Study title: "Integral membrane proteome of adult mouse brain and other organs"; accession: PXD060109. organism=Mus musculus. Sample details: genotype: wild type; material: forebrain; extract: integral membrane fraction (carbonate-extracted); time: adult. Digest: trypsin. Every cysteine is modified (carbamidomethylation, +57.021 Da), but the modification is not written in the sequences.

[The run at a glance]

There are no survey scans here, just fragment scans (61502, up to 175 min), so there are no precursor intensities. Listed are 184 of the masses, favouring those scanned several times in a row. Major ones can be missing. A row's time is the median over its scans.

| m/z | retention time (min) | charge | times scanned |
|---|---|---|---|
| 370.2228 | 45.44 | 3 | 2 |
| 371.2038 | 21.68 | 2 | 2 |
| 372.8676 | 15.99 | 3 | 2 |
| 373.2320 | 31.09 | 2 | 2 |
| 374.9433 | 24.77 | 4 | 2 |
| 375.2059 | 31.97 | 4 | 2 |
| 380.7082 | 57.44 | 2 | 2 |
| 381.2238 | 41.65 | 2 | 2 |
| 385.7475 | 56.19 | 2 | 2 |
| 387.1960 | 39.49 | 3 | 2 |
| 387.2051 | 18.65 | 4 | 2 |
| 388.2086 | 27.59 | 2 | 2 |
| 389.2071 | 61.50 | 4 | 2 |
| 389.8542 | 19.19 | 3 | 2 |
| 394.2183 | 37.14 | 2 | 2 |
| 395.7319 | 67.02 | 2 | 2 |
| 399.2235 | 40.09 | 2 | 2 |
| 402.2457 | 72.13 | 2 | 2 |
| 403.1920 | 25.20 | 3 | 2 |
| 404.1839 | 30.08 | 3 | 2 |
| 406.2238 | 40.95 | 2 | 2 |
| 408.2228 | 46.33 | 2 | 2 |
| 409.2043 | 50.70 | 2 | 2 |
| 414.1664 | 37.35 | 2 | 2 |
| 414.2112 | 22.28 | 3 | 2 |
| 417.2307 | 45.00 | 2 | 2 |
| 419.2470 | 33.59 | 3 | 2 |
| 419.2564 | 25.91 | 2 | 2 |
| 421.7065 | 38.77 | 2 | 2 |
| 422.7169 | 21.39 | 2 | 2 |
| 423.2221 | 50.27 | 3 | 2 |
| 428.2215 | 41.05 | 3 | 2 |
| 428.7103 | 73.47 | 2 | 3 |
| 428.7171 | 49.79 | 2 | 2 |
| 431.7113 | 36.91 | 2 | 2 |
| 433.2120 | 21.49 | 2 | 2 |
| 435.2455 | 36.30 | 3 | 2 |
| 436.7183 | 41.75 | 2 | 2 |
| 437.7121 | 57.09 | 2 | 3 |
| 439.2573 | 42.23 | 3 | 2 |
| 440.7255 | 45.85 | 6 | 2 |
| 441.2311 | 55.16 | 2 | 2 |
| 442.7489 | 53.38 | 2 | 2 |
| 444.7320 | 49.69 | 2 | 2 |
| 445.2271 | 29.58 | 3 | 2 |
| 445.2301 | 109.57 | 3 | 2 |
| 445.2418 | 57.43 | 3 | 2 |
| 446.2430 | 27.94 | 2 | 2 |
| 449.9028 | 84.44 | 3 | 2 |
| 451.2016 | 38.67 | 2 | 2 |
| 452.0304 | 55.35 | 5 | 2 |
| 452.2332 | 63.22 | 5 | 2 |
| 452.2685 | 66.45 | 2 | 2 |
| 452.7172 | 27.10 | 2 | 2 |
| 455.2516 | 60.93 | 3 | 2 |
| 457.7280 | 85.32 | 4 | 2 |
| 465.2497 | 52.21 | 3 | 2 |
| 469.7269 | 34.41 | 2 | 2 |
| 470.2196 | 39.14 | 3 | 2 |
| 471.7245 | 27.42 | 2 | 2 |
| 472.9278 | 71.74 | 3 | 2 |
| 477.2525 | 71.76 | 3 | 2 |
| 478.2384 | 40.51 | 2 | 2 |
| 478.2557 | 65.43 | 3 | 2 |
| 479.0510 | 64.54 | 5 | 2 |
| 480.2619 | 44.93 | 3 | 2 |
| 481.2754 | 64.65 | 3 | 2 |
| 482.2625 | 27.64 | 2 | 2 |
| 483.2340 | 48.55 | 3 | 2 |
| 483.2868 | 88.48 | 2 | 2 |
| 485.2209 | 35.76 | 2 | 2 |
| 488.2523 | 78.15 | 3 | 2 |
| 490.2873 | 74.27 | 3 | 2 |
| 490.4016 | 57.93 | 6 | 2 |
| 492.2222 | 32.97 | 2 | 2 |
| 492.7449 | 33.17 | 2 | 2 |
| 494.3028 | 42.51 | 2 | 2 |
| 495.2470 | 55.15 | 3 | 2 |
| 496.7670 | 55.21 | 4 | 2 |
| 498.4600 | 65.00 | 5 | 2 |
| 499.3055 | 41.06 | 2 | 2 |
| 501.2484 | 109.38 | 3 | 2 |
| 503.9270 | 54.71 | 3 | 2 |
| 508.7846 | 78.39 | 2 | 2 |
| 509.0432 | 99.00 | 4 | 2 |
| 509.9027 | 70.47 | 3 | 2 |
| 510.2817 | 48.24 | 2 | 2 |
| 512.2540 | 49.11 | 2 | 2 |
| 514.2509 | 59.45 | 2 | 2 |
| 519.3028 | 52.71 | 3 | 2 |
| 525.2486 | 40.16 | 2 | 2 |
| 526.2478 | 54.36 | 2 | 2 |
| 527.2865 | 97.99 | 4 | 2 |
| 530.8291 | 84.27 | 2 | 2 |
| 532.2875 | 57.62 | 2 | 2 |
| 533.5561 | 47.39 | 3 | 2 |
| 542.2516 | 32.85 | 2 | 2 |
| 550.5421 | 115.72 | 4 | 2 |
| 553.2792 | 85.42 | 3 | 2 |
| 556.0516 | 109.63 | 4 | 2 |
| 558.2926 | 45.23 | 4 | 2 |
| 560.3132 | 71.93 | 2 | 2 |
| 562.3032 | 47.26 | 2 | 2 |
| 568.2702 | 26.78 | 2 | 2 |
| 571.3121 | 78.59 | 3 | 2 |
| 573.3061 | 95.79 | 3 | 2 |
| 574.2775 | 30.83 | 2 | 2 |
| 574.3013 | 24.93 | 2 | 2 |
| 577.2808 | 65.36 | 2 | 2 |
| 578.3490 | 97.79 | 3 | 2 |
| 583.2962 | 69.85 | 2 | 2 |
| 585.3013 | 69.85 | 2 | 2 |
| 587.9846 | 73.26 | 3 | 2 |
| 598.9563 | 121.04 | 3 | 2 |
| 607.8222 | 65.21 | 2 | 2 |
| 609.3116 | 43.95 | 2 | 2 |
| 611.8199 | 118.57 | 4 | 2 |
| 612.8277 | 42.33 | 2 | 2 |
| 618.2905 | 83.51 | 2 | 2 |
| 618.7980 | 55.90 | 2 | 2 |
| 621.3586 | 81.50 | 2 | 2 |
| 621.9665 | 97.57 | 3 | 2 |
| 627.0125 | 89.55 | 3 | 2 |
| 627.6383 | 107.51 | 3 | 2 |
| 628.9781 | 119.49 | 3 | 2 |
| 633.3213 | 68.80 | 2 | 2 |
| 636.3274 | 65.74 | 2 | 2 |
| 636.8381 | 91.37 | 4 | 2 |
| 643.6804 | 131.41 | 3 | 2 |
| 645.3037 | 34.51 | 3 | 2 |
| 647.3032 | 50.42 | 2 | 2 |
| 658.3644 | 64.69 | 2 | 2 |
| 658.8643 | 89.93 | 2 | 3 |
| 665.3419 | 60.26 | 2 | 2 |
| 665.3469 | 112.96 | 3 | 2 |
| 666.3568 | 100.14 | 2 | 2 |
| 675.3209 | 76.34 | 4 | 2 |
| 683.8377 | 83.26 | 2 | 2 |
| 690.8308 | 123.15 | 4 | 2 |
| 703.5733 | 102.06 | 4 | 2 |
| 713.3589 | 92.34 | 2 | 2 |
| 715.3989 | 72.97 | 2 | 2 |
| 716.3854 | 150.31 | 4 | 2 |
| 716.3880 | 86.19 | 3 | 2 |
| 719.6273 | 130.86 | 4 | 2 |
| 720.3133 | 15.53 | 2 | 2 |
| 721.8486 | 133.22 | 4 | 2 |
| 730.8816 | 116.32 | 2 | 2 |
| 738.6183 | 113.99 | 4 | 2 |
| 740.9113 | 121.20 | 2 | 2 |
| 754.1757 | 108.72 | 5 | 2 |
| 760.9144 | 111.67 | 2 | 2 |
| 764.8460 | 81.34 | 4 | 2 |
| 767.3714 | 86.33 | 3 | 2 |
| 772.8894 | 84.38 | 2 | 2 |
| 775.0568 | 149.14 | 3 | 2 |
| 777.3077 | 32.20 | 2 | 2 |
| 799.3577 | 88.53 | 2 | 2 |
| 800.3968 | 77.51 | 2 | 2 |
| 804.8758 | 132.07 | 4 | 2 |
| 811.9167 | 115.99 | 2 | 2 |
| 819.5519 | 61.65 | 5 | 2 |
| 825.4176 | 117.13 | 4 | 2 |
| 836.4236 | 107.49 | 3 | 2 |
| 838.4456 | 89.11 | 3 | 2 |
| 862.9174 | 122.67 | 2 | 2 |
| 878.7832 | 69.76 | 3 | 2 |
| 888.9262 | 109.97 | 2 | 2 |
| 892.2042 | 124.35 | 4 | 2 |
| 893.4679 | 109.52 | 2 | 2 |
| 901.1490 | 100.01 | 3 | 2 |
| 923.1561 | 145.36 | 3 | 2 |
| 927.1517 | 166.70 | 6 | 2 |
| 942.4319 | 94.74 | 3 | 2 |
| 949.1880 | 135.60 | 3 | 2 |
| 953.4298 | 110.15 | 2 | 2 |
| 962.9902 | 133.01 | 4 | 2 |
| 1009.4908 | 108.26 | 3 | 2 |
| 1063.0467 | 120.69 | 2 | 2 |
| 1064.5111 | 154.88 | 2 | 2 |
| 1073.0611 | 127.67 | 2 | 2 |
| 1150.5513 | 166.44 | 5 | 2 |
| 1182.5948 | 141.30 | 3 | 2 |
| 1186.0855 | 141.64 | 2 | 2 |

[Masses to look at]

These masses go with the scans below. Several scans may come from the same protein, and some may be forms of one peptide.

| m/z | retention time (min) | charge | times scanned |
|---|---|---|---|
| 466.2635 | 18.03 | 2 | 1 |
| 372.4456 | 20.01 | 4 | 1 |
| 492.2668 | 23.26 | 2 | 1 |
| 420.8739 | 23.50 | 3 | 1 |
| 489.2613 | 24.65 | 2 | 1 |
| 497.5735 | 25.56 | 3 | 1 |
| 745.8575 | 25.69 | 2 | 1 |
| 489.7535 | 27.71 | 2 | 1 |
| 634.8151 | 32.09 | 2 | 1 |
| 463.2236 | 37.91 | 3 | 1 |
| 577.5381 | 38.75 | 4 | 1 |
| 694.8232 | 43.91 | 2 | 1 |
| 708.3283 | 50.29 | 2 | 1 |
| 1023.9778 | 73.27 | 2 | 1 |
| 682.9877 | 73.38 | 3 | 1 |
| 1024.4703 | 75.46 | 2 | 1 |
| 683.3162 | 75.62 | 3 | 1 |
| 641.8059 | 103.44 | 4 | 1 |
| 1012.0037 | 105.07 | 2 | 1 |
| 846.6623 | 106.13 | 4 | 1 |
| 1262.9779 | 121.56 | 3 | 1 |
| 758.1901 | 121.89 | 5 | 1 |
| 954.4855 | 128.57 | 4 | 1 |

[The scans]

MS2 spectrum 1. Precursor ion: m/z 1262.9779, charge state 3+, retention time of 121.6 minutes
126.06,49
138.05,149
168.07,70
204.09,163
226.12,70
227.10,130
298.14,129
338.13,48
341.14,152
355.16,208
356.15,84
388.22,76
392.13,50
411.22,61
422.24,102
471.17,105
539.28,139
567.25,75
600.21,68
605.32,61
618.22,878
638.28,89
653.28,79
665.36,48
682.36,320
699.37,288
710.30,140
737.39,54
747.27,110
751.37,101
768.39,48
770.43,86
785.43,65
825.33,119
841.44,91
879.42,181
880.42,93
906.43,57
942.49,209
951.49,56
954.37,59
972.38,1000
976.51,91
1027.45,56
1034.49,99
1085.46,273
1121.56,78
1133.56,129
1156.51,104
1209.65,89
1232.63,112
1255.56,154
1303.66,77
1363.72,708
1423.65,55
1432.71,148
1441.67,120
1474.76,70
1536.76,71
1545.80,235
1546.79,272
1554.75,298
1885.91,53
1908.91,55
Match: HSEEGLGPVQVVAEIPDQPEALQPGPGITAAPVDSGPK 0.90
From: Proline-rich transmembrane protein 2 (Prrt2, E9PUL5)
Matched peaks: 388.22: y4, 699.37: y7, 841.44: y9, 942.49: y10, 1209.65: y13, 605.32: y13^2, 1363.72: y15, 682.36: y15^2, 951.49: y20^2, 1121.56: y23^2, 653.28: b6, 710.30: b7, 906.43: b9, 1034.49: b10, 1133.56: b11, 1232.63: b12, 1303.66: b13, 1432.71: b14, 1545.80: b15, 879.42: b17^2, 1885.91: b18, 1474.76: y16-17, 737.39: y16-18^2, 298.14: int(PEA), 341.14: int(PDQ), 355.16: int(QPE), 411.22: int(AEIP), 422.24: int(PGPGI), 539.28: int(PEALQ), 638.28: int(PDQPEA), 1546.79: b15 isotope
Probable co-eluting peptide: FFSDCLKEEVSVLPQEPEEDE [z=2] - 392.13: y3, 618.22: y5, 747.27: y6, 972.38: y8, 1027.45: b8, 1085.46: y9, 1255.56: b10, 1441.67: b12, 1554.75: b13, 1908.91: b16

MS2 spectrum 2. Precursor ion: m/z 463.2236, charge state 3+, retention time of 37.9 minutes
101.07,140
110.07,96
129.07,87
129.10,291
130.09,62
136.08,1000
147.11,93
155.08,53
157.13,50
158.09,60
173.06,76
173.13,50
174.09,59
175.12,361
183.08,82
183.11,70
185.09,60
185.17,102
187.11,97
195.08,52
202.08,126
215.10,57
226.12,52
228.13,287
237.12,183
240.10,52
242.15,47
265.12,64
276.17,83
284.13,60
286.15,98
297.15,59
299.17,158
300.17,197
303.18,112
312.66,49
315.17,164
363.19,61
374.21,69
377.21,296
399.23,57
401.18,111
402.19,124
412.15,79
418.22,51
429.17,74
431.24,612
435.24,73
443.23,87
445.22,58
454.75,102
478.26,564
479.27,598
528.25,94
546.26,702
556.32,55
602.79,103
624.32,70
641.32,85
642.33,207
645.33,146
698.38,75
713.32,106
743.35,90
Match: NSLQQGDVDGAQR 0.99
From: Proline-rich transmembrane protein 2 (Prrt2, E9PUL5)
Matched peaks: 175.12: y1, 303.18: y2, 374.21: y3, 431.24: y4, 546.26: y5, 645.33: y6, 202.08: b2, 315.17: b3, 158.09: y1-17, 286.15: y2-17, 528.25: y5-18, 297.15: b3-18, 174.09: a2, 429.17: int(QQGD), 101.07: imm Q

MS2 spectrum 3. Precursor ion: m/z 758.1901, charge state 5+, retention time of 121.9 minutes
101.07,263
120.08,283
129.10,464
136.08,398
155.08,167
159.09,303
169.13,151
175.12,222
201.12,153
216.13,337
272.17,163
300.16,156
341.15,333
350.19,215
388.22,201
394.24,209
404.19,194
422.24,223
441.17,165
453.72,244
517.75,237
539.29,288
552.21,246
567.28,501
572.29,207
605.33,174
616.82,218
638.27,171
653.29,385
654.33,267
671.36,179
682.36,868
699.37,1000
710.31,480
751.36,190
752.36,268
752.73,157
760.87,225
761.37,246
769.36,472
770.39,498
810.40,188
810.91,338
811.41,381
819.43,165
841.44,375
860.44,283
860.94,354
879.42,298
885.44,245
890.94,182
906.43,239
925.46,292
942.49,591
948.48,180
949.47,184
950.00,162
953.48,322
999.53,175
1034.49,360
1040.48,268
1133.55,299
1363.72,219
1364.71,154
The same neutral mass as scan 1, at another charge and at about the same time. Recurring here: scan 1's b11, y4, y7, y9, y10, y13^2, y15 and y15^2.
Match: HSEEGLGPVQVVAEIPDQPEALQPGPGITAAPVDSGPK 0.90
From: Proline-rich transmembrane protein 2 (Prrt2, E9PUL5)
Matched peaks: 388.22: y4, 699.37: y7, 350.19: y7^2, 841.44: y9, 942.49: y10, 605.33: y13^2, 1363.72: y15, 682.36: y15^2, 653.29: b6, 710.31: b7, 404.19: b8^2, 906.43: b9, 453.72: b9^2, 1034.49: b10, 517.75: b10^2, 1133.55: b11, 567.28: b11^2, 616.82: b12^2, 129.10: y1-18, 925.46: y10-17, 155.08: int(GP), 300.16: int(EGL), 341.15: int(PDQ), 422.24: int(PGPGI), 539.29: int(PEALQ), 101.07: imm Q

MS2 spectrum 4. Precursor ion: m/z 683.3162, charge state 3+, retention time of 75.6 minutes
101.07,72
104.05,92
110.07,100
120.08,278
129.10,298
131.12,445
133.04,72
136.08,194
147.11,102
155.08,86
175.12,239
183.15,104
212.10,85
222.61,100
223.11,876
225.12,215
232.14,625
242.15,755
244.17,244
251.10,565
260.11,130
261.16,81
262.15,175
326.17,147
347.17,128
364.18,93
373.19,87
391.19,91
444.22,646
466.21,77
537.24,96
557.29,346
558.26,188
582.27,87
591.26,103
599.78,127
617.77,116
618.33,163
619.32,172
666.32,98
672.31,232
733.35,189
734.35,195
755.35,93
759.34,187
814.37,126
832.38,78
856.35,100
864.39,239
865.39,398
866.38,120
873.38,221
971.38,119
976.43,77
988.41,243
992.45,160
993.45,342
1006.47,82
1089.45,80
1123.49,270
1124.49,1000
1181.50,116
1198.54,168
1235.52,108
Match: SYLGPGSTSPLDNSNNPN(+0.98)GR 0.99
From: Sodium-dependent neutral amino acid transporter SLC6A17 (Slc6a17, Q8BJI1)
Matched peaks: 175.12: y1, 232.14: y2, 347.17: y3, 444.22: y4, 222.61: y4^2, 558.26: y5, 672.31: y6, 759.34: y7, 873.38: y8, 988.41: y9, 1198.54: y11, 599.78: y11^2, 814.37: y16^2, 251.10: b2, 364.18: b3, 856.35: y8-17, 971.38: y9-17, 1181.50: y11-17, 591.26: y11-17^2, 832.38: b9-18, 223.11: a2, 155.08: int(GP), 212.10: int(NP), 326.17: int(PLD), 136.08: imm Y

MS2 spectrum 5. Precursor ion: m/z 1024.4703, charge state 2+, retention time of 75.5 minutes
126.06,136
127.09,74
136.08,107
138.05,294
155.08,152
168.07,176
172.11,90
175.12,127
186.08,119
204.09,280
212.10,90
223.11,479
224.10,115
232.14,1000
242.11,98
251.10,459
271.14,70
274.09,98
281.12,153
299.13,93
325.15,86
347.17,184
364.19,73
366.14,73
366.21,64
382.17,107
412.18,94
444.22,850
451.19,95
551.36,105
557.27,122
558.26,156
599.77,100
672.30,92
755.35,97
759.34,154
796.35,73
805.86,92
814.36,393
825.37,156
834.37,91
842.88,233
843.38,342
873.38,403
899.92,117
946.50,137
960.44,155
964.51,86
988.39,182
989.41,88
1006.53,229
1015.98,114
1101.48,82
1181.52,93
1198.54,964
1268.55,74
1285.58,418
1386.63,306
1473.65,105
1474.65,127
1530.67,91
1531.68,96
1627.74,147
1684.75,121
The same neutral mass as scan 4, in a different charge state and at about the same time. Recurring here: scan 4's y5, y6, y7, y8, y9, y11, y11^2 and y16^2.
Match: SYLGPGSTSPLDNSNNPN(+0.98)GR 0.99
From: Sodium-dependent neutral amino acid transporter SLC6A17 (Slc6a17, Q8BJI1)
Matched peaks: 175.12: y1, 232.14: y2, 347.17: y3, 444.22: y4, 558.26: y5, 672.30: y6, 759.34: y7, 873.38: y8, 988.39: y9, 1101.48: y10, 1198.54: y11, 599.77: y11^2, 1285.58: y12, 1386.63: y13, 1473.65: y14, 1530.67: y15, 1627.74: y16, 814.36: y16^2, 1684.75: y17, 842.88: y17^2, 251.10: b2, 364.19: b3, 1181.52: y11-17, 1268.55: y12-17, 805.86: y16-17^2, 834.37: y17-17^2, 557.27: b6-18, 223.11: a2, 127.09: int(GP-28), 155.08: int(GP), 212.10: int(NP), 224.10: int(PGS-18), 242.11: int(PGS), 299.13: int(GPGS), 136.08: imm Y, 843.38: y17^2 isotope, 1474.65: y14 isotope, 1531.68: y15 isotope

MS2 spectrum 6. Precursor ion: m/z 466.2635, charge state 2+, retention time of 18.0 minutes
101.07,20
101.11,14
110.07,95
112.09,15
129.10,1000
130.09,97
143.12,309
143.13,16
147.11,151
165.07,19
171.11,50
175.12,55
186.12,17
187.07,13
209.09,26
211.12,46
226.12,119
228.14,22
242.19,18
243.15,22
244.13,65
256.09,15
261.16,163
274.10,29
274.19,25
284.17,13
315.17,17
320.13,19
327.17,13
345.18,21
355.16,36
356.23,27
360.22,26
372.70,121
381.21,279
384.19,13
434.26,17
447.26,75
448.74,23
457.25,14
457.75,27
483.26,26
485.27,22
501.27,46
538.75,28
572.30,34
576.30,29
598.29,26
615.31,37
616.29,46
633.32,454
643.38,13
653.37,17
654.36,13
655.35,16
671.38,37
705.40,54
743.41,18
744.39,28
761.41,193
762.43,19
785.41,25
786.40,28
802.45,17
Match: GLKGESVNK 0.99
From: Aldehyde dehydrogenase family 3 member A2 (Aldh3a2, P47740)
Matched peaks: 147.11: y1, 261.16: y2, 360.22: y3, 447.26: y4, 576.30: y5, 633.32: y6, 761.41: y7, 381.21: y7^2, 171.11: b2, 356.23: b4, 485.27: b5, 572.30: b6, 671.38: b7, 785.41: b8, 129.10: y1-18, 130.09: y1-17, 243.15: y2-18, 244.13: y2-17, 615.31: y6-18, 616.29: y6-17, 743.41: y7-18, 744.39: y7-17, 372.70: y7-17^2, 653.37: b7-18, 143.12: a2, 643.38: a7, 457.75: prec-17^2, 186.12: int(KG), 187.07: int(GE), 242.19: int(LK), 256.09: int(GES-18), 274.10: int(GES), 315.17: int(KGE), 101.11: imm K

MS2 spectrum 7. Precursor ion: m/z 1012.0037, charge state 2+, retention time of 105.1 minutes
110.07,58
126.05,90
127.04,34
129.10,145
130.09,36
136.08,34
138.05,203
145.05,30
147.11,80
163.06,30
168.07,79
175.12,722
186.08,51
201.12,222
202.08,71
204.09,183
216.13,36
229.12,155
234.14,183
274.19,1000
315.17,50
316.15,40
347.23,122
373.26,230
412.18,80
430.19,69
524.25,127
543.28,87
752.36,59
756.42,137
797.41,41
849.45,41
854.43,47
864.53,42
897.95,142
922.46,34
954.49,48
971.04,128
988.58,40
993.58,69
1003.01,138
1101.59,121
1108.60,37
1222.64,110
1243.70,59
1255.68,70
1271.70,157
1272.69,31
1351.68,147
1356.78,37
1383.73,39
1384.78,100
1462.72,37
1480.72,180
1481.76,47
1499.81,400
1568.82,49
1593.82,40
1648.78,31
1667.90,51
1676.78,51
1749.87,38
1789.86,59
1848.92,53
Match: DISNLEENDETRFILSK 0.99
From: Sodium-dependent neutral amino acid transporter SLC6A17 (Slc6a17, Q8BJI1)
Matched peaks: 147.11: y1, 234.14: y2, 347.23: y3, 864.53: y7, 993.58: y8, 1108.60: y9, 1222.64: y10, 1351.68: y11, 1480.72: y12, 1593.82: y13, 797.41: y13^2, 854.43: y14^2, 897.95: y15^2, 954.49: y16^2, 229.12: b2, 316.15: b3, 430.19: b4, 543.28: b5, 1676.78: b14, 1789.86: b15, 129.10: y1-18, 130.09: y1-17, 216.13: y2-18, 1462.72: y12-18, 412.18: b4-18, 201.12: a2, 1648.78: a14, 1003.01: prec-18^2, 315.17: int(ISN)

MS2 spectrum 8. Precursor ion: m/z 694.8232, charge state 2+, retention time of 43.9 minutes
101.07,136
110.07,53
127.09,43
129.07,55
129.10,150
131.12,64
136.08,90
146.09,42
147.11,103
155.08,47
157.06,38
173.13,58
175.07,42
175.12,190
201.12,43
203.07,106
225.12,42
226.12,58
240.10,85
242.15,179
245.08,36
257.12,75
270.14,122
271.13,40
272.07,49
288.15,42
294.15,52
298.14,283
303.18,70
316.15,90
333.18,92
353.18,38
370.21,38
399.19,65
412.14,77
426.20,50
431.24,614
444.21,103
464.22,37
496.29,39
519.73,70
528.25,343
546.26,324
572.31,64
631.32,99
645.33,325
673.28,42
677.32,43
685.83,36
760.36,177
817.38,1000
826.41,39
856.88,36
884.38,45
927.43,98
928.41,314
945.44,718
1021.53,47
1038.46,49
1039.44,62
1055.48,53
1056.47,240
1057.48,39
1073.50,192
Relative to scan 2, this peptide measures about 0.98 Da heavier. Recurring here: that scan's y1, y2, y4, y5 and y6. Moved by the same mass: scan 2's b2 to 203.07, b3 to 316.15.
Match: N(+0.98)SLQQGDVDGAQR 0.99
From: Proline-rich transmembrane protein 2 (Prrt2, E9PUL5)
Matched peaks: 175.12: y1, 303.18: y2, 431.24: y4, 546.26: y5, 645.33: y6, 760.36: y7, 817.38: y8, 945.44: y9, 1073.50: y10, 203.07: b2, 316.15: b3, 444.21: b4, 927.43: y9-18, 928.41: y9-17, 464.22: y9-18^2, 1055.48: y10-18, 1056.47: y10-17, 298.14: b3-18, 426.20: b4-18, 175.07: a2, 288.15: a3, 129.07: int(GA), 173.13: int(SL-28), 201.12: int(SL), 242.15: int(LQ), 257.12: int(QQ), 370.21: int(LQQ), 101.07: imm Q

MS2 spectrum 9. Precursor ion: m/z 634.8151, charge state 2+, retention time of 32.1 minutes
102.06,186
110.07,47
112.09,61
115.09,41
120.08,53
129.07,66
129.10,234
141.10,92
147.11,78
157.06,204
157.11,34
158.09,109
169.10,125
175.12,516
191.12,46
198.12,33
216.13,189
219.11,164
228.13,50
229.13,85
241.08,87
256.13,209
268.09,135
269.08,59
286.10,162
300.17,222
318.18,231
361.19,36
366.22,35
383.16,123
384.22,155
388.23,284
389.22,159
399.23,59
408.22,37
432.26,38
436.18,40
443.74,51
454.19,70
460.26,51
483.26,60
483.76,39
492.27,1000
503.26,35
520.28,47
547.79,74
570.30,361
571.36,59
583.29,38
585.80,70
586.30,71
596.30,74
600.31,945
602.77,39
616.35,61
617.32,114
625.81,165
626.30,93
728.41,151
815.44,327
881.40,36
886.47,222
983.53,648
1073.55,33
Match: (+27.99)-QEPASKPDVNR 0.85
From: Proline-rich transmembrane protein 2 (Prrt2, E9PUL5)
Matched peaks: 175.12: y1, 388.23: y3, 503.26: y4, 600.31: y5, 728.41: y6, 815.44: y7, 408.22: y7^2, 886.47: y8, 443.74: y8^2, 983.53: y9, 492.27: y9^2, 157.06: b1, 286.10: b2, 383.16: b3, 454.19: b4, 881.40: b8, 157.11: y1-18, 158.09: y1-17, 583.29: y5-17, 483.26: y9-18^2, 547.79: y10-18^2, 268.09: b2-18, 269.08: b2-17, 436.18: b4-18, 129.07: a1, 625.81: prec-18^2, 626.30: prec-17^2, 141.10: int(PA-28), 169.10: int(PA), 198.12: int(SK-18), 216.13: int(SK), 256.13: int(PAS), 384.22: int(PASK), 596.30: int(PASKPD), 102.06: imm E, 112.09: imm R-17

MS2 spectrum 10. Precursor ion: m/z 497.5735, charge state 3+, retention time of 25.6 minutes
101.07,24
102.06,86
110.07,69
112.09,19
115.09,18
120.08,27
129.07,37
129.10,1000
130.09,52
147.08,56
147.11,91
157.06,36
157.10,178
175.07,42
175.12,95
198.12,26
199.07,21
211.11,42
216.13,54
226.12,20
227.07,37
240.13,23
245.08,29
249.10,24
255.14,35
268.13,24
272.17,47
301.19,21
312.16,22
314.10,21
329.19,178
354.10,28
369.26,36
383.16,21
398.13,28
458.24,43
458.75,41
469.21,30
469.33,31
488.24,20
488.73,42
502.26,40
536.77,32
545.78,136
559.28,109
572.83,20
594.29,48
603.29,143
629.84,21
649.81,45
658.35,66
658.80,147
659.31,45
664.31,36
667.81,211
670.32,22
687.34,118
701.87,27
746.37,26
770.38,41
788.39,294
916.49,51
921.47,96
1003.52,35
Match: GVEDSSKTQTEGPR 0.99
From: Proline-rich transmembrane protein 2 (Prrt2, E9PUL5)
Matched peaks: 175.12: y1, 272.17: y2, 329.19: y3, 458.24: y4, 559.28: y5, 687.34: y6, 788.39: y7, 916.49: y8, 458.75: y8^2, 1003.52: y9, 502.26: y9^2, 545.78: y10^2, 603.29: y11^2, 667.81: y12^2, 157.10: b2, 658.80: b13^2, 255.14: y2-17, 312.16: y3-17, 670.32: y6-17, 770.38: y7-18, 536.77: y10-18^2, 594.29: y11-18^2, 268.13: b3-18, 383.16: b4-18, 129.10: a2, 147.08: int(SS-28), 157.06: int(SS-18), 175.07: int(SS), 198.12: int(SK-18), 216.13: int(SK), 227.07: int(ED-18), 245.08: int(ED), 101.07: imm Q, 102.06: imm E, 112.09: imm R-17

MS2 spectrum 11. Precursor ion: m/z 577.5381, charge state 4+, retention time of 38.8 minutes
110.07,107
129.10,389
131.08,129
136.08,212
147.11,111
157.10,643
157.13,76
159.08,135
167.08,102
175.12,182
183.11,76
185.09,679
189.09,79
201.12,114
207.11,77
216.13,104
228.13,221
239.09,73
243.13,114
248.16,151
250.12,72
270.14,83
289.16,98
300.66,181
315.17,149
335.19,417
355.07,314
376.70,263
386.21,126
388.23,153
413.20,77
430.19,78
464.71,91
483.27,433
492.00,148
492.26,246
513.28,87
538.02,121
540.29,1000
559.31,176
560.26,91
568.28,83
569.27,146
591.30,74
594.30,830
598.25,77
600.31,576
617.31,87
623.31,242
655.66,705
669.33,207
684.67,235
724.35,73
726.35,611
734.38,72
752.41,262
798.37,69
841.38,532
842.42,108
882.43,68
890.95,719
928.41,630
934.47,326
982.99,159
Compared with scan 9, the neutral mass is about 1038.51 Da heavier. Shared peaks include scan 9's y1, y3, y5 and y9^2.
Match: ASPSPSPSEARQEPASKPDVNR 0.99
From: Proline-rich transmembrane protein 2 (Prrt2, E9PUL5)
Matched peaks: 175.12: y1, 289.16: y2, 388.23: y3, 600.31: y5, 300.66: y5^2, 492.26: y9^2, 734.38: y13^2, 842.42: y15^2, 890.95: y16^2, 594.30: y16^3, 934.47: y17^2, 623.31: y17^3, 982.99: y18^2, 655.66: y18^3, 684.67: y19^3, 538.02: y20^4, 159.08: b2, 882.43: y16-17^2, 131.08: a2, 228.13: a3
Probable co-eluting peptide: GGLSDGEGPPGGR [z=2] - 315.17: b4, 386.21: y4, 430.19: b5, 483.27: y5, 540.29: y6, 669.33: y7, 726.35: y8, 841.38: y9, 928.41: y10

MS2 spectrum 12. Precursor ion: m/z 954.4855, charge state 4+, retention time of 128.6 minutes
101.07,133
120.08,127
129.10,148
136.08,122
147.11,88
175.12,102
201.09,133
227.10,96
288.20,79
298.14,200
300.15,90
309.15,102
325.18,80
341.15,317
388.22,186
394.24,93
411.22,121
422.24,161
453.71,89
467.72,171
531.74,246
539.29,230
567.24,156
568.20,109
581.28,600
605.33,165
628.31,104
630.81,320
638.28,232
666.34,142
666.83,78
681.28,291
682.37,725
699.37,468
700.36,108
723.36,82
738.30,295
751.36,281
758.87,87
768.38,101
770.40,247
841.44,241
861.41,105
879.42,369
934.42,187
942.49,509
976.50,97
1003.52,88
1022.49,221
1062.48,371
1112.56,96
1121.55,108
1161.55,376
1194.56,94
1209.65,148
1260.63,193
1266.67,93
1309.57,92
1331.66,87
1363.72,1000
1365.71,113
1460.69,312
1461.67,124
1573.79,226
Relative to scan 3, this peptide measures about 28.00 Da heavier. Shared peaks include scan 3's y4, y7, y9, y10, y13^2, y15 and y15^2. Shifted by that mass, divided by the ion's charge: scan 3's b6 to 681.28, b7 to 738.30, b9 to 934.42, b9^2 to 467.72, b10 to 1062.48.
Match: HS(+27.99)EEGLGPVQVVAEIPDQPEALQPGPGITAAPVDSGPK 0.55; else (+27.99)-HSEEGLGPVQVVAEIPDQPEALQPGPGITAAPVDSGPK 0.10
The doubt is over which residue is modified.
From: Proline-rich transmembrane protein 2 (Prrt2, E9PUL5), if the peptide is right
Matched peaks under the best match: 147.11: y1, 388.22: y4, 699.37: y7, 770.40: y8, 841.44: y9, 942.49: y10, 1209.65: y13, 605.33: y13^2, 1266.67: y14, 1363.72: y15, 682.37: y15^2, 568.20: b5, 681.28: b6, 341.15: b6^2, 738.30: b7, 934.42: b9, 467.72: b9^2, 1062.48: b10, 531.74: b10^2, 1161.55: b11, 581.28: b11^2, 1260.63: b12, 630.81: b12^2, 1331.66: b13, 666.34: b13^2, 1460.69: b14, 1573.79: b15, 129.10: y1-18, 1112.56: y23-18^2, 201.09: int(AE), 227.10: int(PE), 298.14: int(PEA), 300.15: int(EGL), 309.15: int(PGPG), 325.18: int(PVQ), 411.22: int(AEIP), 422.24: int(PGPGI), 567.24: int(PDQPE), 638.28: int(PDQPEA), 101.07: imm Q

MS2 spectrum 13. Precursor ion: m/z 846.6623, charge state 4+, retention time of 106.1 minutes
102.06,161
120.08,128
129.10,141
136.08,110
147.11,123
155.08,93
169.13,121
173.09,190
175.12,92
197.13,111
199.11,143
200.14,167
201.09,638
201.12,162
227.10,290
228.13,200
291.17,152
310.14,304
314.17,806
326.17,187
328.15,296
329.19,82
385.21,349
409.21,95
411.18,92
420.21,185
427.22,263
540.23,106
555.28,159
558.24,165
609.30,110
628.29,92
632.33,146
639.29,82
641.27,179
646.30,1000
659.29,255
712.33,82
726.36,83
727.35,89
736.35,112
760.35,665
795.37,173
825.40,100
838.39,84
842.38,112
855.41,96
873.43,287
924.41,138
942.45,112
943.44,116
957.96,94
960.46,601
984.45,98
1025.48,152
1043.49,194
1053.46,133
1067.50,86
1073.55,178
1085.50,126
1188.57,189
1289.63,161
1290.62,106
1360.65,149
Match: AELAPETTETPVETPETVQATDLSLNPEEGSK 0.99
From: Proline-rich transmembrane protein 2 (Prrt2, E9PUL5)
Matched peaks: 147.11: y1, 291.17: y3, 420.21: y4, 646.30: y6, 760.35: y7, 873.43: y8, 960.46: y9, 1073.55: y10, 1188.57: y11, 1289.63: y12, 1360.65: y13, 957.96: y18^2, 201.09: b2, 314.17: b3, 385.21: b4, 942.45: b9, 1043.49: b10, 129.10: y1-18, 628.29: y6-18, 943.44: y9-17, 736.35: y14-17^2, 1025.48: b10-18, 173.09: a2, 169.13: int(PV-28), 197.13: int(PV), 199.11: int(TP), 200.14: int(VQ-28), 201.12: int(TV), 227.10: int(PE), 228.13: int(VQ), 310.14: int(PET-18), 326.17: int(PVE), 328.15: int(PET), 427.22: int(ETPV), 555.28: int(PETVQ), 558.24: int(PETTE), 659.29: int(PETTET), 102.06: imm E

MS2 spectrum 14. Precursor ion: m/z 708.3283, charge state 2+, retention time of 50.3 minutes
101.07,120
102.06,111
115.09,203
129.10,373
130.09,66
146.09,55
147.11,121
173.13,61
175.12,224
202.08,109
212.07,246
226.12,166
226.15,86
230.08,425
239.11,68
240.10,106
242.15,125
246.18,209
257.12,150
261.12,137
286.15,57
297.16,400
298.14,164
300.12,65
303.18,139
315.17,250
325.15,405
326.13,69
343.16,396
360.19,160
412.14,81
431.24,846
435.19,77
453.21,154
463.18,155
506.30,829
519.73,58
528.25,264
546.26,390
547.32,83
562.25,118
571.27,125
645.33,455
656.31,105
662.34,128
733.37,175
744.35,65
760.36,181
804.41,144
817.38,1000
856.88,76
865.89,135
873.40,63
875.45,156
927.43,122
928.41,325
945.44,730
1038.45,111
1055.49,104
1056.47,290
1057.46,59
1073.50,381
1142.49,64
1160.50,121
Compared with scan 2, the neutral mass is about 27.99 Da heavier. Shared peaks include scan 2's y1, y2, y4, y5 and y6. Moved by the same mass: scan 2's b2 to 230.08, b3 to 343.16.
Match: (+27.99)-NSLQQGDVDGAQR 0.75; else NS(+27.99)LQQGDVDGAQR 0.15
The doubt is over which residue is modified.
From: Proline-rich transmembrane protein 2 (Prrt2, E9PUL5)
Matched peaks under the best match: 175.12: y1, 303.18: y2, 431.24: y4, 546.26: y5, 645.33: y6, 760.36: y7, 817.38: y8, 945.44: y9, 1073.50: y10, 230.08: b2, 343.16: b3, 286.15: y2-17, 528.25: y5-18, 927.43: y9-18, 928.41: y9-17, 1055.49: y10-18, 1056.47: y10-17, 212.07: b2-18, 325.15: b3-18, 326.13: b3-17, 453.21: b4-18, 202.08: a2, 315.17: a3, 242.15: int(LQ), 257.12: int(QQ), 101.07: imm Q

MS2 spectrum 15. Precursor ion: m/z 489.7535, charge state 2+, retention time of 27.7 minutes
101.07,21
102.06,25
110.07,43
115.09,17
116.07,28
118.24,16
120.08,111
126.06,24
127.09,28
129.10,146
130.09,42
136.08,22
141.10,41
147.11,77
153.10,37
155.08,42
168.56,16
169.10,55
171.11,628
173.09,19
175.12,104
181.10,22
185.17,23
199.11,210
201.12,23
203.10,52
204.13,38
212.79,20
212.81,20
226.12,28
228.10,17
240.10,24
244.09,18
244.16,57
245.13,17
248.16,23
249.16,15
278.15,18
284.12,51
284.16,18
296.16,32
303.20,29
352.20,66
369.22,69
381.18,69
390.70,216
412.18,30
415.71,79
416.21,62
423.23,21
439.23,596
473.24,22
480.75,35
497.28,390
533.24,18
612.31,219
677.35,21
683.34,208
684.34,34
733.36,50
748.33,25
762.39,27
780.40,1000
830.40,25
Match: TPPAN(+0.98)GAPPR 0.99
From: Proline-rich transmembrane protein 2 (Prrt2, E9PUL5)
Matched peaks: 175.12: y1, 369.22: y3, 497.28: y5, 612.31: y6, 683.34: y7, 780.40: y8, 390.70: y8^2, 439.23: y9^2, 199.11: b2, 296.16: b3, 352.20: y3-17, 181.10: b2-18, 278.15: b3-18, 171.11: a2, 480.75: prec-18^2, 141.10: int(PA-28), 169.10: int(PA), 226.12: int(GAP), 244.09: int(AN(+0.98)G), 284.12: int(PAN(+0.98)), 381.18: int(PPAN(+0.98))

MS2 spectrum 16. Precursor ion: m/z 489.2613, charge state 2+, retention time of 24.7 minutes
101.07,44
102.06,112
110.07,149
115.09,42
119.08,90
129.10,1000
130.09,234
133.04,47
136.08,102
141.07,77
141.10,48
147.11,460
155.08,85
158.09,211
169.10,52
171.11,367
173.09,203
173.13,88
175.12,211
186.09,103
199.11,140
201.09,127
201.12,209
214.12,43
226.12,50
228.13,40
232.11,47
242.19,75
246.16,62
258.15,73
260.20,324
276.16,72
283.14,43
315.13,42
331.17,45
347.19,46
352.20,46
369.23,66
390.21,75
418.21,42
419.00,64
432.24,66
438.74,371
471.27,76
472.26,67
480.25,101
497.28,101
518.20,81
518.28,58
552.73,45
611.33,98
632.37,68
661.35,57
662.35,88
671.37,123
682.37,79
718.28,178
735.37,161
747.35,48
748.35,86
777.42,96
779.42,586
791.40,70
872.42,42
Relative to scan 15, the neutral mass is about 0.98 Da lighter. The peaks in common include that scan's b2, y1, y3 and y5. Moved by the same mass, divided by the ion's charge: scan 15's y6 to 611.33, y7 to 682.37, y8 to 779.42, y8^2 to 390.21, y9^2 to 438.74.
Match: TPPANGAPPR 0.99
From: Proline-rich transmembrane protein 2 (Prrt2, E9PUL5)
Matched peaks: 175.12: y1, 369.23: y3, 497.28: y5, 611.33: y6, 682.37: y7, 779.42: y8, 390.21: y8^2, 438.74: y9^2, 199.11: b2, 158.09: y1-17, 352.20: y3-17, 171.11: a2, 226.12: int(GAP), 283.14: int(PAN)

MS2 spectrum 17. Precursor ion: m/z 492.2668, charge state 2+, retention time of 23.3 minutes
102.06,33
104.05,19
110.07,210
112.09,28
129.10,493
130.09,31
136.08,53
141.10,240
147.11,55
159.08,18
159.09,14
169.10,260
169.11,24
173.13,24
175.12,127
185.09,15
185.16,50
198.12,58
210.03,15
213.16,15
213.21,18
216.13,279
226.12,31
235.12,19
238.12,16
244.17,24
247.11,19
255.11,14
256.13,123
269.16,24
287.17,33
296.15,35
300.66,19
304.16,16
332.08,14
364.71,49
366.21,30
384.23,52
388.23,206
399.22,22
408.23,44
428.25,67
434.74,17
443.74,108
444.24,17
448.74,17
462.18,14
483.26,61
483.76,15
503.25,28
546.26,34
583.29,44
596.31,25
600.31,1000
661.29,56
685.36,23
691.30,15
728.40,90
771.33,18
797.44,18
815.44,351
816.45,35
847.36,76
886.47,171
Against scan 11, this peptide measures about 1323.60 Da lighter. Shared peaks include scan 11's y1, y3, y5 and y5^2.
Match: PASKPDVNR 0.99
From: Proline-rich transmembrane protein 2 (Prrt2, E9PUL5)
Matched peaks: 175.12: y1, 388.23: y3, 503.25: y4, 600.31: y5, 300.66: y5^2, 728.40: y6, 364.71: y6^2, 815.44: y7, 408.23: y7^2, 886.47: y8, 443.74: y8^2, 169.10: b2, 256.13: b3, 384.23: b4, 596.31: b6, 583.29: y5-17, 399.22: y7-18^2, 434.74: y8-18^2, 238.12: b3-18, 366.21: b4-18, 141.10: a2, 483.26: prec-18^2, 159.08: int(AS), 198.12: int(SK-18), 216.13: int(SK), 269.16: int(ASK-18), 287.17: int(ASK), 112.09: imm R-17

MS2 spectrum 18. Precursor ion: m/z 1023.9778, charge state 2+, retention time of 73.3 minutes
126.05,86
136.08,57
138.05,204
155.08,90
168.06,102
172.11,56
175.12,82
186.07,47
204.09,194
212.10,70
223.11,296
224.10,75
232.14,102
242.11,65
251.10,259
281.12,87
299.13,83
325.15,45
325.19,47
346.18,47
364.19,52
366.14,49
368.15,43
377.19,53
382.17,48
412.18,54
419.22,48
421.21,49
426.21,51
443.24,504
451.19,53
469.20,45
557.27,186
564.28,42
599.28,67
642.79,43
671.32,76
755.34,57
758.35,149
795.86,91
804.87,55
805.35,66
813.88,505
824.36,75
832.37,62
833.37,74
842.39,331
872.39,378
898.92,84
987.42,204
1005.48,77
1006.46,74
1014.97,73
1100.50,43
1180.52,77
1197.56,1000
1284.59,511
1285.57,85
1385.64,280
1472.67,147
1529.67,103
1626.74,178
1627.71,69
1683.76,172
Relative to scan 5, the neutral mass is about 0.98 Da lighter. Recurring here: scan 5's b2, b3, y1 and y2. Moved by the same mass: scan 5's y3 to 346.18, y4 to 443.24, y5 to 557.27, y6 to 671.32, y7 to 758.35.
Match: SYLGPGSTSPLDNSNNPNGR 0.99
From: Sodium-dependent neutral amino acid transporter SLC6A17 (Slc6a17, Q8BJI1)
Matched peaks: 175.12: y1, 232.14: y2, 346.18: y3, 443.24: y4, 557.27: y5, 671.32: y6, 758.35: y7, 872.39: y8, 987.42: y9, 1100.50: y10, 1197.56: y11, 599.28: y11^2, 1284.59: y12, 642.79: y12^2, 1385.64: y13, 1472.67: y14, 1529.67: y15, 1626.74: y16, 813.88: y16^2, 1683.76: y17, 842.39: y17^2, 898.92: y18^2, 251.10: b2, 364.19: b3, 421.21: b4, 426.21: y4-17, 1180.52: y11-17, 804.87: y16-18^2, 805.35: y16-17^2, 833.37: y17-18^2, 832.37: b9-18, 223.11: a2, 1014.97: prec-18^2, 155.08: int(GP), 212.10: int(NP), 224.10: int(PGS-18), 242.11: int(PGS), 299.13: int(GPGS), 325.19: int(LGPG), 136.08: imm Y

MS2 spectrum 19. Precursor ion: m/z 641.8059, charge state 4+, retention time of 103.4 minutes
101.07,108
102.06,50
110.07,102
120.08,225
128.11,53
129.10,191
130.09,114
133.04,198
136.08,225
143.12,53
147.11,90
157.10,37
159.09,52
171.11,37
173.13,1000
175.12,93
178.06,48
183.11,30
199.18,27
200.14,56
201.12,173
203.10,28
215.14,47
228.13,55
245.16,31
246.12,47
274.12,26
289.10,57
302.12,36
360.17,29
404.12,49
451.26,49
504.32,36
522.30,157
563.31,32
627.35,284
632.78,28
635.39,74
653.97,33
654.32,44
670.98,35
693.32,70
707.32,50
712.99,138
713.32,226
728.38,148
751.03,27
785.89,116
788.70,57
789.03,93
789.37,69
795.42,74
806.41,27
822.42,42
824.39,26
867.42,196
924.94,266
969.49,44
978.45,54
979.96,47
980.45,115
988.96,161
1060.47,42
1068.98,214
Match: TVGGICQDYDSDKRFPAFGFGAR 0.99
From: Copine-6 (Cpne6, Q9Z140)
Matched peaks: 175.12: y1, 822.42: y8, 969.49: y9, 563.31: y10^2, 627.35: y11^2, 728.38: y13^2, 785.89: y14^2, 867.42: y15^2, 924.94: y16^2, 988.96: y17^2, 1068.98: y18^2, 712.99: y18^3, 788.70: y21^3, 201.12: b2, 979.96: y17-18^2, 980.45: y17-17^2, 1060.47: y18-17^2, 183.11: b2-18, 173.13: a2, 129.10: int(VG-28), 143.12: int(GI-28), 157.10: int(VG), 171.11: int(GI), 228.13: int(GGI), 246.12: int(IC-28), 274.12: int(IC), 289.10: int(CQ), 404.12: int(CQD), 101.07: imm Q, 120.08: imm F, 133.04: imm C(cam), 136.08: imm Y, 713.32: y18^3 isotope, 789.03: y21^3 isotope

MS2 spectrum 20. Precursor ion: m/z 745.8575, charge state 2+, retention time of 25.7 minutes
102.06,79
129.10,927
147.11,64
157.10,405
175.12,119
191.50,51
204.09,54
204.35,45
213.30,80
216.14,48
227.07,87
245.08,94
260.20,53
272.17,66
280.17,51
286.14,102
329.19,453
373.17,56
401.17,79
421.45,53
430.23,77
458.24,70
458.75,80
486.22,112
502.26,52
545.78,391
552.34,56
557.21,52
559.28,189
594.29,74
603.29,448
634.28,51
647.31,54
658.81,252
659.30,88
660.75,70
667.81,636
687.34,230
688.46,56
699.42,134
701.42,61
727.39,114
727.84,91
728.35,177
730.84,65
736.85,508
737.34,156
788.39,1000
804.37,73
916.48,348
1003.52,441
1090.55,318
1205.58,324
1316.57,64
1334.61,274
Same neutral mass as scan 10, in a different charge state and at about the same time. Recurring here: that scan's y7, y8, y8^2, y9, y9^2, y10^2, y11^2 and y12^2.
Match: GVEDSSKTQTEGPR 0.99
From: Proline-rich transmembrane protein 2 (Prrt2, E9PUL5)
Matched peaks: 175.12: y1, 272.17: y2, 329.19: y3, 458.24: y4, 559.28: y5, 687.34: y6, 788.39: y7, 916.48: y8, 458.75: y8^2, 1003.52: y9, 502.26: y9^2, 1090.55: y10, 545.78: y10^2, 1205.58: y11, 603.29: y11^2, 1334.61: y12, 667.81: y12^2, 157.10: b2, 286.14: b3, 401.17: b4, 804.37: b8, 658.81: b13^2, 594.29: y11-18^2, 659.30: y12-17^2, 129.10: a2, 373.17: a4, 736.85: prec-18^2, 737.34: prec-17^2, 216.14: int(SK), 227.07: int(ED-18), 245.08: int(ED), 102.06: imm E

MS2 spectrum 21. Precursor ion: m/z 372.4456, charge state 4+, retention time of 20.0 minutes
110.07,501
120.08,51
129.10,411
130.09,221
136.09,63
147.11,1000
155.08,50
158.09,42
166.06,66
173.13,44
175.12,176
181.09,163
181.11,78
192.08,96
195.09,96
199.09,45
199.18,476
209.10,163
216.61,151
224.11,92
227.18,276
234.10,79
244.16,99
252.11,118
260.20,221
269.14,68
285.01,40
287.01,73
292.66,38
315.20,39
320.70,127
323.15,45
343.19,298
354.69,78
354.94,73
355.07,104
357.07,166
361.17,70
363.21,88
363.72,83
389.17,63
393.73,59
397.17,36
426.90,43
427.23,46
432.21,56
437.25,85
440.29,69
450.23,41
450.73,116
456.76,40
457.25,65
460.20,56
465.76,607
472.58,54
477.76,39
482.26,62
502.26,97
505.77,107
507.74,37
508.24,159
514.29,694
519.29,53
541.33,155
Match: AHGGHPGSPR(+14.02)GSLSR 0.85
From: Proline-rich transmembrane protein 2 (Prrt2, E9PUL5)
Matched peaks: 175.12: y1, 519.29: y5, 393.73: y7^2, 437.25: y8^2, 465.76: y9^2, 514.29: y10^2, 343.19: y10^3, 426.90: y13^3, 472.58: y14^3, 354.69: y14^4, 209.10: b2, 323.15: b4, 460.20: b5, 158.09: y1-17, 502.26: y5-17, 456.76: y9-18^2, 457.25: y9-17^2, 505.77: y10-17^2, 181.11: a2, 432.21: a5, 252.11: int(HGG), 389.17: int(HGGH), 110.07: imm H, 354.94: y14^4 isotope

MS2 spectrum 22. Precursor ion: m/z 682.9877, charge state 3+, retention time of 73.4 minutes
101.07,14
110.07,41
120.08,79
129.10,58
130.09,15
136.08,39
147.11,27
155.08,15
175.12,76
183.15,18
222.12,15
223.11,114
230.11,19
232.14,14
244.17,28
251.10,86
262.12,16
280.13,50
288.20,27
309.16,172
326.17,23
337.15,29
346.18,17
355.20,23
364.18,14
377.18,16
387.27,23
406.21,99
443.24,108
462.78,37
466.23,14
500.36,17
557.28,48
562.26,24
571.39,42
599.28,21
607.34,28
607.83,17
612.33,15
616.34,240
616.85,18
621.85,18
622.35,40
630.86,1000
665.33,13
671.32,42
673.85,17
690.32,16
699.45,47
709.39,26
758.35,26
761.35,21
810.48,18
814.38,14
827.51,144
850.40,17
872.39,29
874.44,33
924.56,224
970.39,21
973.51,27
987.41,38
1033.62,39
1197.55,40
Same neutral mass as scan 18, at another charge and at about the same time. The peaks in common include that scan's y4, y5, y6, y7, y8, y9, y11 and y11^2.
Match: SYLGPGSTSPLDNSNNPNGR 0.99
From: Sodium-dependent neutral amino acid transporter SLC6A17 (Slc6a17, Q8BJI1)
Matched peaks: 175.12: y1, 232.14: y2, 346.18: y3, 443.24: y4, 222.12: y4^2, 557.28: y5, 671.32: y6, 758.35: y7, 872.39: y8, 987.41: y9, 1197.55: y11, 599.28: y11^2, 251.10: b2, 364.18: b3, 850.40: b9, 970.39: y9-17, 223.11: a2, 326.17: int(PLD), 136.08: imm Y

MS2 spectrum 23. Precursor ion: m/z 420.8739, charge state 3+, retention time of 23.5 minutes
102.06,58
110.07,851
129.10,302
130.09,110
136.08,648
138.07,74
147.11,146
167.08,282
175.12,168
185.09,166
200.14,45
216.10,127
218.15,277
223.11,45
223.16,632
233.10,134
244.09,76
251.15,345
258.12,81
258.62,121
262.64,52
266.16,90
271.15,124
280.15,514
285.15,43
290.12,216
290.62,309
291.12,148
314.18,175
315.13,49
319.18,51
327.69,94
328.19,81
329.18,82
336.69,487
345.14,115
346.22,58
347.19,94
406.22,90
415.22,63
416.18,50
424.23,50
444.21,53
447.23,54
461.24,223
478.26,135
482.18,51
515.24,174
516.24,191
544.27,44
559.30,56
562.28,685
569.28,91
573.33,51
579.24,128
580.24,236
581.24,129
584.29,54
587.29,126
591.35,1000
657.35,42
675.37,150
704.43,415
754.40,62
Match: YSNAAAVHSANR 0.90
From: Transmembrane protein 163 (Tmem163, Q8C996)
Matched peaks: 175.12: y1, 447.23: y4, 584.29: y5, 754.40: y7, 233.10: b2-18, 223.11: a2, 110.07: imm H, 136.08: imm Y
Probable co-eluting peptide: HKGTYLTNEAK [z=3] - 147.11: y1, 218.15: y2, 266.16: b2, 347.19: y3, 424.23: b4, 461.24: y4, 562.28: y5, 587.29: b5, 675.37: y6

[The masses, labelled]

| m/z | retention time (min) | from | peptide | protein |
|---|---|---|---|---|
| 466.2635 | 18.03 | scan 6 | GLKGESVNK | Aldh3a2 |
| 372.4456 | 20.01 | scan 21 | AHGGHPGSPR(+14.02)GSLSR | Prrt2 |
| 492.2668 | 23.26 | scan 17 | PASKPDVNR | Prrt2 |
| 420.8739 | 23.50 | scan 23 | YSNAAAVHSANR | Tmem163 |
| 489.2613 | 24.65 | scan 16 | TPPANGAPPR | Prrt2 |
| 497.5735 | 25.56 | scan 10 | GVEDSSKTQTEGPR | Prrt2 |
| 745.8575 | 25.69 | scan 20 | GVEDSSKTQTEGPR | Prrt2 |
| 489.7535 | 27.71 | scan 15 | TPPAN(+0.98)GAPPR | Prrt2 |
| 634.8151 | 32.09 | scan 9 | (+27.99)-QEPASKPDVNR | Prrt2 |
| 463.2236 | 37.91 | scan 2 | NSLQQGDVDGAQR | Prrt2 |
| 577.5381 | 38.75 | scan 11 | ASPSPSPSEARQEPASKPDVNR | Prrt2 |
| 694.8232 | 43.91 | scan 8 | N(+0.98)SLQQGDVDGAQR | Prrt2 |
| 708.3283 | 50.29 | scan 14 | (+27.99)-NSLQQGDVDGAQR (site uncertain) | Prrt2 |
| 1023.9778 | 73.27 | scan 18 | SYLGPGSTSPLDNSNNPNGR | Slc6a17 |
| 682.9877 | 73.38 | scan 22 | SYLGPGSTSPLDNSNNPNGR | Slc6a17 |
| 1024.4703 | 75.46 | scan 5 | SYLGPGSTSPLDNSNNPN(+0.98)GR | Slc6a17 |
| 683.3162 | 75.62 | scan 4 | SYLGPGSTSPLDNSNNPN(+0.98)GR | Slc6a17 |
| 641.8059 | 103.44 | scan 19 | TVGGICQDYDSDKRFPAFGFGAR | Cpne6 |
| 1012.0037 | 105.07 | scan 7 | DISNLEENDETRFILSK | Slc6a17 |
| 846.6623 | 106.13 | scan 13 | AELAPETTETPVETPETVQATDLSLNPEEGSK | Prrt2 |
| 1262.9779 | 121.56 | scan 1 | HSEEGLGPVQVVAEIPDQPEALQPGPGITAAPVDSGPK | Prrt2 |
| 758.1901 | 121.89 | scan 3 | HSEEGLGPVQVVAEIPDQPEALQPGPGITAAPVDSGPK | Prrt2 |
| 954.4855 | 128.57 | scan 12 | HS(+27.99)EEGLGPVQVVAEIPDQPEALQPGPGITAAPVDSGPK (uncertain) | Prrt2, if the peptide is right |

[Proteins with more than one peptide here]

- Scans 1, 2, 3, 8, 9, 10, 11, 13, 14, 15, 16, 17, 20 and 21: 9 peptides of Proline-rich transmembrane protein 2 (Prrt2, E9PUL5). These scans cover residues 13-118, 214-223, 237-251 and 302-314 of its 346 residues. Scan 12 may belong here too.
- Scans 4, 5, 7, 18 and 22: 2 peptides of Sodium-dependent neutral amino acid transporter SLC6A17 (Slc6a17, Q8BJI1). These scans cover residues 663-679 and 693-712 of its 727 residues.